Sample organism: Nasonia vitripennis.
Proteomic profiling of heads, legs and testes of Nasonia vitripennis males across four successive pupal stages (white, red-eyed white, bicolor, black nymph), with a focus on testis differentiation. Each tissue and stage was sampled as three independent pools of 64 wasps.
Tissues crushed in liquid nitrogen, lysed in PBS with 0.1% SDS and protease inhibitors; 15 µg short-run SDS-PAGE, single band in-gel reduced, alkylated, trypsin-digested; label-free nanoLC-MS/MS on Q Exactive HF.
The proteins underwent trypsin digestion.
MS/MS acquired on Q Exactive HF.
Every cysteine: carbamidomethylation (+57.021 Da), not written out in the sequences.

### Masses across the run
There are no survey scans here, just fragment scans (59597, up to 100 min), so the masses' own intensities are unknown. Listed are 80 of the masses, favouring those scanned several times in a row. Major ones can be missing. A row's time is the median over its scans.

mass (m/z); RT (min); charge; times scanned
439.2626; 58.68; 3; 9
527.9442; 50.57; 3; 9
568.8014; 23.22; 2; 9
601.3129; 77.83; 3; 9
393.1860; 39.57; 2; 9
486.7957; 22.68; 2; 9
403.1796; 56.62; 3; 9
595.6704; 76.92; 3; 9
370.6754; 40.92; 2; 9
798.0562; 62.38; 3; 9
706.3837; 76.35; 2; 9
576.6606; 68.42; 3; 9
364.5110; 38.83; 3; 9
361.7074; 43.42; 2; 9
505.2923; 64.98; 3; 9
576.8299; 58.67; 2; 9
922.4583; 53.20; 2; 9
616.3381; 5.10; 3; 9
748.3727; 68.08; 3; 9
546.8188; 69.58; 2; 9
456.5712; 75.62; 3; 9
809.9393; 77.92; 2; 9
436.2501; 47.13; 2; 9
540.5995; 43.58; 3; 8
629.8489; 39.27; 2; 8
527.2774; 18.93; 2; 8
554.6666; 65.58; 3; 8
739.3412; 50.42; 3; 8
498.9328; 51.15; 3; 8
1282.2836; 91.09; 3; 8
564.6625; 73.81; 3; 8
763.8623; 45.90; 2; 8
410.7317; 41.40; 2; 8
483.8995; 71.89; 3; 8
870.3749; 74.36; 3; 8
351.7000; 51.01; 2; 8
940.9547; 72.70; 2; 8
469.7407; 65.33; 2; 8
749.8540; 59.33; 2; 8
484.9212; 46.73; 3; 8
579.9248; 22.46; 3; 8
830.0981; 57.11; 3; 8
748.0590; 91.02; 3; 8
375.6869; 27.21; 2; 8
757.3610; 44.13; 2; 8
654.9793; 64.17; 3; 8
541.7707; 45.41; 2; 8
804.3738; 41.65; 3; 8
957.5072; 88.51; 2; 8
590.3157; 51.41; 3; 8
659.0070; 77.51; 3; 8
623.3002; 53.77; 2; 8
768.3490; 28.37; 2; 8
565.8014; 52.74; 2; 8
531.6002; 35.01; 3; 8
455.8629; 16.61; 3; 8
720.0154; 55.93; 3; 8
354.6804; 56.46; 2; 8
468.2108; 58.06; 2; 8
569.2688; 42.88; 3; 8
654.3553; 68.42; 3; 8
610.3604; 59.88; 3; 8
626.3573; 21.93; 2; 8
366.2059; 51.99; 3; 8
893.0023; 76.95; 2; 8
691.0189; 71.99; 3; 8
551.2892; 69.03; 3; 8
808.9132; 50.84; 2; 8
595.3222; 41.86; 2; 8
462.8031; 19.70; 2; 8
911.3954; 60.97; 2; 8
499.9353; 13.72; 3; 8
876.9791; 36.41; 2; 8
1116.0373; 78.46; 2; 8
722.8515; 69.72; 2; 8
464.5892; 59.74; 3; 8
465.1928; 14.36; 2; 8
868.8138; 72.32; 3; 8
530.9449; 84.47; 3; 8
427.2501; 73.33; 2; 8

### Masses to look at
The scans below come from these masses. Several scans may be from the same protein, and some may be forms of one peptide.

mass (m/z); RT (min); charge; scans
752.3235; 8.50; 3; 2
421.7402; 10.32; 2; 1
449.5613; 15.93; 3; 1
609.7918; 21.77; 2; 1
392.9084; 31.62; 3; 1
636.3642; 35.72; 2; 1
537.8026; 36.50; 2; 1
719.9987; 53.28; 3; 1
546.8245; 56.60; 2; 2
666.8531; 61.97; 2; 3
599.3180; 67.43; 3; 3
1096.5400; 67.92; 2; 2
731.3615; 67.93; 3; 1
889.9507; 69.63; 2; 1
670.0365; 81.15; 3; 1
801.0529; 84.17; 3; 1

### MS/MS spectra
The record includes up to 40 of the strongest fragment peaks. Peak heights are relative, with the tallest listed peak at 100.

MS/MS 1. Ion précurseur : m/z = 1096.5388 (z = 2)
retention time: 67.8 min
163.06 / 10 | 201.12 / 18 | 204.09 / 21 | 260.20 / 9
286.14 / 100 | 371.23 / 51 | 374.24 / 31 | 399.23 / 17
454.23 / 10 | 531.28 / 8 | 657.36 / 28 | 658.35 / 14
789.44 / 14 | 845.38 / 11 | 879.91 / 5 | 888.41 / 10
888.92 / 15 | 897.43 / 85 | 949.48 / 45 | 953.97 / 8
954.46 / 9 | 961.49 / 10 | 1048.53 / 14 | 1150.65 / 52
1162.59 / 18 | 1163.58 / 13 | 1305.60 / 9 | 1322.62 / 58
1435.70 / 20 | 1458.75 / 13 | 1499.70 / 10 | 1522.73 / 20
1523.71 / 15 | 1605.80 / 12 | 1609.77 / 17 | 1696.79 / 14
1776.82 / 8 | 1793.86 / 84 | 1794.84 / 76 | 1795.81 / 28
Top hit: IGDIPSSSICNVCNSTINLK
Conf.: 99%
Lower-ranked matches: none
Explained peaks: int SI at 201.12, y2 at 260.20, b3 at 286.14, a4 at 371.23, y3 at 374.24, b4 at 399.23, y7 at 789.44, y16-H2O++ at 888.41, y16-NH3++ at 888.92, y16++ at 897.43, y8 at 949.48, y17++ at 953.97, y9 at 1048.53, y10 at 1162.59, y11-NH3 at 1305.60, y11 at 1322.62, y12 at 1435.70, y13 at 1522.73, y14 at 1609.77, y15 at 1696.79, y16-NH3 at 1776.82, y16 at 1793.86

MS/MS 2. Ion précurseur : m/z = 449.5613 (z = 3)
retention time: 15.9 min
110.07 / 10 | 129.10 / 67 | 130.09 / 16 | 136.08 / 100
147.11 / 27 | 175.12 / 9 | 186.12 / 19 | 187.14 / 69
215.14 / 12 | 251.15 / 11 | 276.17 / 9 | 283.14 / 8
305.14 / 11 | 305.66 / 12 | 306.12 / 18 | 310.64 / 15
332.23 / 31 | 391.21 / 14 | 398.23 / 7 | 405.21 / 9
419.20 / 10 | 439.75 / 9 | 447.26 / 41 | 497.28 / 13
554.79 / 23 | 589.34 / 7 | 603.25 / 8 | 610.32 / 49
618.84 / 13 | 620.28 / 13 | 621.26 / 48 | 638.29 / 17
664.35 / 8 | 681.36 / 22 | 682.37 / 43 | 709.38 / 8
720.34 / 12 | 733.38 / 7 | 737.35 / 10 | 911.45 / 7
Top hit: QGHISDVYDGKK
Conf.: 99%
Lower-ranked matches: none
Explained peaks: Imm-H at 110.07, y1-H2O at 129.10, y1-NH3 at 130.09, Imm-Y at 136.08, y1 at 147.11, int GK at 186.12, int HI at 251.15, b3-H2O at 305.14, y5++ at 305.66, b3-NH3 at 306.12, b6-H2O++ at 310.64, y3 at 332.23, b4-NH3 at 419.20, y4 at 447.26, y5 at 610.32, b6-H2O at 620.28, b6-NH3 at 621.26, b6 at 638.29, y6 at 709.38, b7-NH3 at 720.34, b7 at 737.35, y8 at 911.45

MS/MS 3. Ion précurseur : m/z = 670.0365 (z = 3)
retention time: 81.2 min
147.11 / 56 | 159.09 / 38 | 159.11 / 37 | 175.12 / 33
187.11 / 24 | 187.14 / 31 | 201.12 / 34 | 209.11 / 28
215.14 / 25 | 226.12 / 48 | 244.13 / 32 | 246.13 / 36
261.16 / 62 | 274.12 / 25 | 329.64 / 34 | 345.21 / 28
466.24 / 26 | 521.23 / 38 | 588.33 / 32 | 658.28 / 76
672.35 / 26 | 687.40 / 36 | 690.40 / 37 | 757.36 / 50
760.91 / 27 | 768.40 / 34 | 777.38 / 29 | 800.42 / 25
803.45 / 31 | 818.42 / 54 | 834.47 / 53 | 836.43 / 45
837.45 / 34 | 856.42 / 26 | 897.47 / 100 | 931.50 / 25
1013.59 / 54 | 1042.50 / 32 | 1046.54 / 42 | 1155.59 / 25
Top hit: KPNMTVFLDKFVDLVNK
Conf.: 99%
Lower-ranked matches: none
Explained peaks: y1 at 147.11, y2-NH3 at 244.13, y2 at 261.16, y5 at 588.33, y6 at 687.40, y13-NH3++ at 760.91, b13++ at 768.40, b7-H2O at 800.42, b7 at 818.42, y7 at 834.47, b8 at 931.50, b9 at 1046.54

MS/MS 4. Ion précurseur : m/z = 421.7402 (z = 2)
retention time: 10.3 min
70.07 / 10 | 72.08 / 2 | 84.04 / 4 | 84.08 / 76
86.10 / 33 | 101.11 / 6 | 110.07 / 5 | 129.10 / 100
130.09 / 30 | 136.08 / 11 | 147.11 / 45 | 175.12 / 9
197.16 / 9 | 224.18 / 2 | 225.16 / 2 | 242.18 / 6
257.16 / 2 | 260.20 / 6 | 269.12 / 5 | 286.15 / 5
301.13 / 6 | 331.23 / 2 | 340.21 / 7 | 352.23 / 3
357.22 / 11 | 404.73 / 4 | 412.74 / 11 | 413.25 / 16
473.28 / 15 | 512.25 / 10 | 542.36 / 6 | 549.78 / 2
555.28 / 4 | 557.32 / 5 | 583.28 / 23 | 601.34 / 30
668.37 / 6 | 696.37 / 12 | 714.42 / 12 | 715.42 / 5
Top hit: ERPEALK
Conf.: 99%
Lower-ranked matches: none
Explained peaks: Imm-P at 70.07, Imm-E-H2O at 84.04, Imm-K-NH3 at 84.08, Imm-L/I at 86.10, Imm-K at 101.11, y1-H2O at 129.10, y1-NH3 at 130.09, y1 at 147.11, y2-H2O at 242.18, y2 at 260.20, b2-NH3 at 269.12, b2 at 286.15, y3 at 331.23, y6++ at 357.22, prec-H2O++ at 412.74, b4 at 512.25, y5 at 557.32, b5 at 583.28, a6 at 668.37, b6 at 696.37

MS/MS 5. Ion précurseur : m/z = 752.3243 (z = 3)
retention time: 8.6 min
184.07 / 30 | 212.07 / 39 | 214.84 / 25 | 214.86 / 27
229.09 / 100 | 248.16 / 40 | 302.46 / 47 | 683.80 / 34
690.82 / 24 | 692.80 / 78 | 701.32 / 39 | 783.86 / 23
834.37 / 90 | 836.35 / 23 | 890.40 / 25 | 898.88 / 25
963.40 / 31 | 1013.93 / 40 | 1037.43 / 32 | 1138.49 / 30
Top hit: NNTEETGENKTNSGDSEAETK
Conf.: 99%
Lower-ranked matches: none
Explained peaks: b2-NH3 at 212.07, b2 at 229.09, y2 at 248.16, y13++ at 690.82, y15++ at 783.86, y16++ at 834.37, y8 at 836.35, y17++ at 898.88, y18++ at 963.40, y19++ at 1013.93, y10 at 1037.43, y11 at 1138.49

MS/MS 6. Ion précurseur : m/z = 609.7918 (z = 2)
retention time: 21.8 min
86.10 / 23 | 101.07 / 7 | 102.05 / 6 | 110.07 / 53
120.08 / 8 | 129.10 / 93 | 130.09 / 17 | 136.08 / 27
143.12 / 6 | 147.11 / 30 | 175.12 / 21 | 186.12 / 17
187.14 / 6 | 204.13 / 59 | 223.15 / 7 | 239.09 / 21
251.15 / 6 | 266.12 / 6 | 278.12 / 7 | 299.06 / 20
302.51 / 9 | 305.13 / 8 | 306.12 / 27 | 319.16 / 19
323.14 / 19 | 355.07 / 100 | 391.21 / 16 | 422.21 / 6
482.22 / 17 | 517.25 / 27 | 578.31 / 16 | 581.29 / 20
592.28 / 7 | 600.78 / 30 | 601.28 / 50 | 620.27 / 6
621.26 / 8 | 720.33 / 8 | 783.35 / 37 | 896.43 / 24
Compared with scan 2, the neutral mass is about 128.09 Da lighter. Recurring here: scan 2's y1. Moved by the same mass: that scan's y3 to 204.13 (y2 here), y4 to 319.16 (y3 here), y5 to 482.22 (y4 here), y6 to 581.29 (y5 here), y8 to 783.35 (y7 here).
Top hit: QGHISDVYDGK
Conf.: 99%
Lower-ranked matches: none
Explained peaks: Imm-L/I at 86.10, a1 at 101.07, Imm-H at 110.07, y1-H2O at 129.10, y1-NH3 at 130.09, Imm-Y at 136.08, y1 at 147.11, y2-H2O at 186.12, y2 at 204.13, int HI-CO at 223.15, int HI at 251.15, b3-H2O at 305.13, b3-NH3 at 306.12, y3 at 319.16, b3 at 323.14, y4 at 482.22, y9++ at 517.25, y5 at 581.29, prec-H2O++ at 600.78, prec-NH3++ at 601.28, b6-H2O at 620.27, b6-NH3 at 621.26, b7-NH3 at 720.33, y7 at 783.35, y8 at 896.43

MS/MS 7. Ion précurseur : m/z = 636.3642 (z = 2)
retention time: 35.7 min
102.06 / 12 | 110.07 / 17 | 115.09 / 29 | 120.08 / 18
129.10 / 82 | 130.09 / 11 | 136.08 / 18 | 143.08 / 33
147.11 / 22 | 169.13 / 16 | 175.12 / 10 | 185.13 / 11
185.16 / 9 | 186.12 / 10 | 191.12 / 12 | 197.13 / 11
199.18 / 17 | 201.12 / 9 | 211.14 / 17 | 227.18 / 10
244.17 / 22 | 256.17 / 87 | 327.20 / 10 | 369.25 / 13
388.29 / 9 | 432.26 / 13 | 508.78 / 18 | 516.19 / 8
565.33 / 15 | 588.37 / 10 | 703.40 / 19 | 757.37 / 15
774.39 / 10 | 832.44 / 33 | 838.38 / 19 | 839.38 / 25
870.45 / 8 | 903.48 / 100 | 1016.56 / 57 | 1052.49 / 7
Top hit: AAIIAEDAEKIK
Conf.: 99%
Lower-ranked matches: none
Explained peaks: Imm-E at 102.06, a2 at 115.09, y1-H2O at 129.10, y1-NH3 at 130.09, b2 at 143.08, y1 at 147.11, int AI at 185.13, int II-CO at 199.18, int II at 227.18, b3 at 256.17, b4 at 369.25, y3 at 388.29, y9++ at 508.78, y10++ at 565.33, y5 at 588.37, y6 at 703.40, y7 at 832.44, y8 at 903.48, y9 at 1016.56

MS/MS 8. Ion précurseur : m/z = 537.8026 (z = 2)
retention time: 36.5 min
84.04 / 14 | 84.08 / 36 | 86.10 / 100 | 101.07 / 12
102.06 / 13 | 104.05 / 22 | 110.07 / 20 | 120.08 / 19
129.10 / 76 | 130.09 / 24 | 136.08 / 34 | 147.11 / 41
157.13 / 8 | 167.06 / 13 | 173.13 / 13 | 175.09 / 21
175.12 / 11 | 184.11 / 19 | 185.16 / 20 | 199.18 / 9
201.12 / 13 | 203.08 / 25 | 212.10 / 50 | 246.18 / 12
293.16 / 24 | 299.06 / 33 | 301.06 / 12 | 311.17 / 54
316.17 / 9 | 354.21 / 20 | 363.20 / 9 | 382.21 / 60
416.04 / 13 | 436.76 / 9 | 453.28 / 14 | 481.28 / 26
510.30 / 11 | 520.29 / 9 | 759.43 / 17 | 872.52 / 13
Top hit: MALLDREVK
Conf.: 99%
Lower-ranked matches: none
Explained peaks: Imm-E-H2O at 84.04, Imm-K-NH3 at 84.08, Imm-L/I at 86.10, Imm-E at 102.06, Imm-M at 104.05, y1-H2O at 129.10, y1-NH3 at 130.09, y1 at 147.11, a2 at 175.09, b2 at 203.08, y2 at 246.18, b3 at 316.17, y7++ at 436.76, y6 at 759.43, y7 at 872.52

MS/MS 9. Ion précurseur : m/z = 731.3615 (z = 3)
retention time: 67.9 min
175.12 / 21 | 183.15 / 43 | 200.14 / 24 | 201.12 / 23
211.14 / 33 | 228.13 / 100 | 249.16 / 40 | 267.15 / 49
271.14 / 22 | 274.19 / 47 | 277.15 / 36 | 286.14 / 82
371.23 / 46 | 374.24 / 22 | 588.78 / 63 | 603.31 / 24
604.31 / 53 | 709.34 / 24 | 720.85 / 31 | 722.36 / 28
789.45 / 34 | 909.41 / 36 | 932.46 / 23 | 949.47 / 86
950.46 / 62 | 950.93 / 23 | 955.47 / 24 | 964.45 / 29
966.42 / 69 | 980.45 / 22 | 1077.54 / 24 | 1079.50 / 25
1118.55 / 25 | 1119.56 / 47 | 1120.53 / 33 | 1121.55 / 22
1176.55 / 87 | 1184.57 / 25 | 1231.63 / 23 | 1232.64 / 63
The same neutral mass as scan 1, at another charge and at about the same time. The peaks in common include that scan's b3, y3, y7 and y8.
Top hit: IGDIPSSSICNVCNSTINLK
Conf.: 60%
Lower-ranked matches: something else (prob. 40%)
Explained peaks: b3 at 286.14, y3 at 374.24, y12-H2O++ at 709.34, y7 at 789.45, y8-NH3 at 932.46, y8 at 949.47

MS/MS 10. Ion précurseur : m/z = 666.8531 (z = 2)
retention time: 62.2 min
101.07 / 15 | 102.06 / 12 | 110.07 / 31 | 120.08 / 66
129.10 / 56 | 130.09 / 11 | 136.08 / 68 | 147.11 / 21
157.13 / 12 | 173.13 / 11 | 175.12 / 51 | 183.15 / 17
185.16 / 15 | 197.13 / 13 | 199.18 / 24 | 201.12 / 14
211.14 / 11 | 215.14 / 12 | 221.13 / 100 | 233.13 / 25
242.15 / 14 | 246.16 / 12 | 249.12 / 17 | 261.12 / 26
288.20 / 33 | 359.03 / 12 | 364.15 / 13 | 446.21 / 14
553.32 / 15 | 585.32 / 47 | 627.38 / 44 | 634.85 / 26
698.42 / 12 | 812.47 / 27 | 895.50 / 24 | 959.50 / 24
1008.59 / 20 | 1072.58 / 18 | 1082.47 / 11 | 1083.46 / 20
Top hit: YPLM(ox)NAPIELR
Conf.: 99%
Lower-ranked matches: none
Explained peaks: Imm-E at 102.06, Imm-Y at 136.08, y1 at 175.12, a2 at 233.13, b2 at 261.12, y2 at 288.20, y10-CH4SO++ at 553.32, y10++ at 585.32, y5 at 627.38, prec-CH4SO++ at 634.85, y6 at 698.42, y8-CH4SO at 895.50, y8 at 959.50, y9-CH4SO at 1008.59, y9 at 1072.58

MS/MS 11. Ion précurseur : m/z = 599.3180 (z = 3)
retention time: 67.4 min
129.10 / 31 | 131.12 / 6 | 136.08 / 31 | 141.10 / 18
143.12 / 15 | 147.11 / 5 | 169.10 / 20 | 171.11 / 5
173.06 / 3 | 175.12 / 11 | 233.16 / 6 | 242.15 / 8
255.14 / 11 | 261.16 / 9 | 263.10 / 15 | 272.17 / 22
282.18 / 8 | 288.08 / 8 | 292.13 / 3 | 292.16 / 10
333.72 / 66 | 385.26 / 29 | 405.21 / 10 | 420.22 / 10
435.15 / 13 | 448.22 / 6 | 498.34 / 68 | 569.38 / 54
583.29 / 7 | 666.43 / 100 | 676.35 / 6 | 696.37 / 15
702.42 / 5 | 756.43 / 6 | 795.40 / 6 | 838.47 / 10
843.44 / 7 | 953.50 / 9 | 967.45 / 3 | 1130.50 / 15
Top hit: YKQYLFDGDPAIIPR
Conf.: 99%
Lower-ranked matches: none
Explained peaks: Imm-Y at 136.08, int PA-CO at 141.10, int PA at 169.10, int DG at 173.06, y1 at 175.12, int LF-CO at 233.16, y2-NH3 at 255.14, int LF at 261.16, int FD at 263.10, y2 at 272.17, int PAI at 282.18, int DGD at 288.08, b2 at 292.16, y6++ at 333.72, y3 at 385.26, int QYL at 405.21, b3 at 420.22, int FDGD at 435.15, y4 at 498.34, y5 at 569.38, b4 at 583.29, y6 at 666.43, b5 at 696.37, y8 at 838.47, b6 at 843.44, y9 at 953.50, b9 at 1130.50

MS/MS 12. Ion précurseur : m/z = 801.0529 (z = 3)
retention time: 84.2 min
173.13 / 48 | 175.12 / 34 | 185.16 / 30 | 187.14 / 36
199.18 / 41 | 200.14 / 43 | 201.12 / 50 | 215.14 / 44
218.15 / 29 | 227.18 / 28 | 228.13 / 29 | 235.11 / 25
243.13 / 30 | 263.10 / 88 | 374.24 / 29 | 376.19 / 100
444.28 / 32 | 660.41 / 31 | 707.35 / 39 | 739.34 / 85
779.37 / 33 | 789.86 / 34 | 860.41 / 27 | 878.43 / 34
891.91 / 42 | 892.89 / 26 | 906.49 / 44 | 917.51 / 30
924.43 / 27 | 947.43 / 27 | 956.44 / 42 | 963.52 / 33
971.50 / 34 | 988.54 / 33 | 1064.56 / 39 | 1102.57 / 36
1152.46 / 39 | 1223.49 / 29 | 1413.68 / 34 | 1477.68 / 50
Top hit: FDIIEGFTPDYMHM(ox)ALEGVAK picked at isotope +1
Conf.: 95%
Lower-ranked matches: none
Explained peaks: int II-CO at 199.18, y2-H2O at 200.14, y2-NH3 at 201.12, int IE-CO at 215.14, y2 at 218.15, int II at 227.18, int GVA at 228.13, a2 at 235.11, int IE at 243.13, b2 at 263.10, y4 at 374.24, b3 at 376.19, y13-CH4SO++ at 707.35, y13++ at 739.34, y14++ at 789.86, y16++ at 891.91, b15++ at 892.89, y17-CH4SO++ at 924.43, y17-H2O++ at 947.43, y17++ at 956.44, y9 at 971.50, y13-CH4SO at 1413.68, y13 at 1477.68

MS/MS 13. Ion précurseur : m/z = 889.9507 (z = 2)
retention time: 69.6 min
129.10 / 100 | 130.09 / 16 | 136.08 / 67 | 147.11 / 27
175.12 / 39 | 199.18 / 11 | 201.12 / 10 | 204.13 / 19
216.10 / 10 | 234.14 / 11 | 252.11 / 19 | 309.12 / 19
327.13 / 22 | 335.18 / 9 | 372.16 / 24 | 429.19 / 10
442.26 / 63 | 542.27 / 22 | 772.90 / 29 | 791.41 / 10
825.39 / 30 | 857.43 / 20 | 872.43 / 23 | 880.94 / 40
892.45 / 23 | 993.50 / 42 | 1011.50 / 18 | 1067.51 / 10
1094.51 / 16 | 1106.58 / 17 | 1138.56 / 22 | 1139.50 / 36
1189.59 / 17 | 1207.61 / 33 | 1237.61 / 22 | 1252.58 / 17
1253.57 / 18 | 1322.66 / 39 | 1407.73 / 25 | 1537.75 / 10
Top hit: YAHGIVAEYLAEDLSK
Conf.: 98%
Lower-ranked matches: none
Explained peaks: y1-H2O at 129.10, y1-NH3 at 130.09, Imm-Y at 136.08, y1 at 147.11, y2 at 234.14, b3 at 372.16, b4 at 429.19, b5 at 542.27, y14++ at 772.90, prec-H2O++ at 880.94, y9 at 1067.51, y10 at 1138.56, y11 at 1237.61, y13 at 1407.73
Likely interfering peptide: QSQIDTITTNLTQMGK, charge 2, m/z 889.95; its peaks: y2 at 204.13, b2 at 216.10, y3 at 335.18, y8 at 892.45, y9 at 993.50, y10 at 1106.58, y12 at 1322.66

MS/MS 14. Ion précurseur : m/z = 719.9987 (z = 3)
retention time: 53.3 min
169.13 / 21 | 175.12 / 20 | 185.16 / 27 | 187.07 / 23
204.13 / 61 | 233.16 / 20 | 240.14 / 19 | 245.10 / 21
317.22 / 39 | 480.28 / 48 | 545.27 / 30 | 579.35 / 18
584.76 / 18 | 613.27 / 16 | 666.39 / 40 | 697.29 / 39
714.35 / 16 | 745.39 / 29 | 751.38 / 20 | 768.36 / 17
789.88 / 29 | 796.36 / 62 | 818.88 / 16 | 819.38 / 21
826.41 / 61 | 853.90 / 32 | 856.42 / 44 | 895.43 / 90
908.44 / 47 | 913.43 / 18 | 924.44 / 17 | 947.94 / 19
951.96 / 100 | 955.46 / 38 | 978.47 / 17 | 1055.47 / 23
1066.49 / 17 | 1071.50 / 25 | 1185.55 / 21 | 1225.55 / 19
Top hit: EGVEYHVVCQECSVYLGK picked at isotope +2
Conf.: 99%
Lower-ranked matches: none
Explained peaks: b2 at 187.07, y2 at 204.13, y3 at 317.22, y4 at 480.28, y5 at 579.35, y10-H2O++ at 613.27, y6 at 666.39, b6-H2O at 697.29, y13++ at 789.88, b7-H2O at 796.36, y7 at 826.41, b8-H2O at 895.43, b8 at 913.43, y8 at 955.46, b9-H2O at 1055.47, y9-NH3 at 1066.49, y10-H2O at 1225.55

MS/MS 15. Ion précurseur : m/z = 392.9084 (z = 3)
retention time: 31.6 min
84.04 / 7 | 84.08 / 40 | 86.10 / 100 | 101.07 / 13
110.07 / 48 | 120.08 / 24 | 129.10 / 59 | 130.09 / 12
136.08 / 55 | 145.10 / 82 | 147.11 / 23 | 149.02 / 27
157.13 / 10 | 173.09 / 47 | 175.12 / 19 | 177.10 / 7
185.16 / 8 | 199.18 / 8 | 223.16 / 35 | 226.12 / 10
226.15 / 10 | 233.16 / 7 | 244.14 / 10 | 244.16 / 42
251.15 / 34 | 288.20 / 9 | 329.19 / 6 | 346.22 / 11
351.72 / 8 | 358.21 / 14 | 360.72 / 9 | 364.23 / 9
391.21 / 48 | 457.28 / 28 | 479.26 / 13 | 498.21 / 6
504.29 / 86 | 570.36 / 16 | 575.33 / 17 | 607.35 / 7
Top hit: HIIDKLVNPK
Conf.: 99%
Lower-ranked matches: none
Explained peaks: Imm-K-NH3 at 84.08, Imm-L/I at 86.10, Imm-H at 110.07, y1-H2O at 129.10, y1-NH3 at 130.09, y1 at 147.11, a2 at 223.16, y2-H2O at 226.15, y2 at 244.16, b2 at 251.15, b3-H2O at 346.22, b6-H2O++ at 351.72, y3 at 358.21, b6++ at 360.72, b3 at 364.23, y4 at 457.28, b4 at 479.26, y5 at 570.36, b5 at 607.35

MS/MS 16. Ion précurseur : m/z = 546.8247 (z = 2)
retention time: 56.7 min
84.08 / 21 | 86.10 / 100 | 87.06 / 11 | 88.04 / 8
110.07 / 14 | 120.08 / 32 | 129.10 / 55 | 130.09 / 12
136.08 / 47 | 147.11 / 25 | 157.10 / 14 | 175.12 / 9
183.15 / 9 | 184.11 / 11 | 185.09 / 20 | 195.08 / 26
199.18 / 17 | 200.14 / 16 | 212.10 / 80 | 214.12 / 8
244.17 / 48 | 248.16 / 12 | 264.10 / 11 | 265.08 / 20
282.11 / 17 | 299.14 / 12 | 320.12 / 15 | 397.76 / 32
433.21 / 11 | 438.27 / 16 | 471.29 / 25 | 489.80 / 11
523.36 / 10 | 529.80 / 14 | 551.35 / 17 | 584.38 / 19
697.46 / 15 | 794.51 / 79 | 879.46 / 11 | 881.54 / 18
Top hit: NPSPLINLPK
Conf.: 99%
Lower-ranked matches: none
Explained peaks: Imm-K-NH3 at 84.08, Imm-L/I at 86.10, a1 at 87.06, y1-H2O at 129.10, y1-NH3 at 130.09, y1 at 147.11, int PS-CO at 157.10, a2 at 184.11, int PS at 185.09, b2-NH3 at 195.08, b2 at 212.10, y2 at 244.17, b3-NH3 at 282.11, b3 at 299.14, y7++ at 397.76, int PLIN at 438.27, y4 at 471.29, y9++ at 489.80, int PLINL at 551.35, y5 at 584.38, y6 at 697.46, y7 at 794.51, y8 at 881.54

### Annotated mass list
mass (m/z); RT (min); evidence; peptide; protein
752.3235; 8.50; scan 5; NNTEETGENKTNSGDSEAETK; Hypoxia up-regulated protein 1 (A0A7M7H442)
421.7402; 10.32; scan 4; ERPEALK; Hypoxia up-regulated protein 1 (A0A7M7H442)
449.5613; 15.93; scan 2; QGHISDVYDGKK; Uncharacterized protein (A0A7M7LKT4)
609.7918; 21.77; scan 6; QGHISDVYDGK; Uncharacterized protein (A0A7M7LKT4)
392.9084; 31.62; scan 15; HIIDKLVNPK; Uncharacterized protein (A0A7M7LKT4)
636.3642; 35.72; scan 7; AAIIAEDAEKIK; Hypoxia up-regulated protein 1 (A0A7M7H442)
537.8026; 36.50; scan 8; MALLDREVK; Hypoxia up-regulated protein 1 (A0A7M7H442)
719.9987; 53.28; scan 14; EGVEYHVVCQECSVYLGK picked at isotope +2; Uncharacterized protein (A0A7M7LKT4)
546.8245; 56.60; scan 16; NPSPLINLPK; Uncharacterized protein (A0A7M7LKT4)
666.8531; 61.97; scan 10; YPLM(ox)NAPIELR; Uncharacterized protein (A0A7M7LKT4)
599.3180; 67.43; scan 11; YKQYLFDGDPAIIPR; Uncharacterized protein (A0A7M7LKT4)
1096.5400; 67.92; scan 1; IGDIPSSSICNVCNSTINLK; Uncharacterized protein (A0A7M7LKT4)
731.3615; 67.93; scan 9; IGDIPSSSICNVCNSTINLK (uncertain); Uncharacterized protein (A0A7M7LKT4), if the peptide is right
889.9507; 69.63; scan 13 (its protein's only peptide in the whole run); YAHGIVAEYLAEDLSK; Ribonuclease H2 subunit B (A0A7M7LQA8) (rests on one peptide)
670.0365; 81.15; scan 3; KPNMTVFLDKFVDLVNK; Uncharacterized protein (A0A7M7LKT4)
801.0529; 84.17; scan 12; FDIIEGFTPDYMHM(ox)ALEGVAK picked at isotope +1; Uncharacterized protein (A0A7M7LKT4)

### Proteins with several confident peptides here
- Scans 1, 2, 3, 6, 10, 11, 12, 14, 15 and 16: 10 peptides of Uncharacterized protein (A0A7M7LKT4). These scans cover residues 4-18, 172-219, 258-269, 335-351, 409-419 and 443-473 of its 819 residues. Scan 9 may belong here too.
- Scans 4, 5, 7 and 8: 4 peptides of Hypoxia up-regulated protein 1 (A0A7M7H442). These scans cover residues 712-723, 768-774, 846-854 and 872-892 of its 938 residues.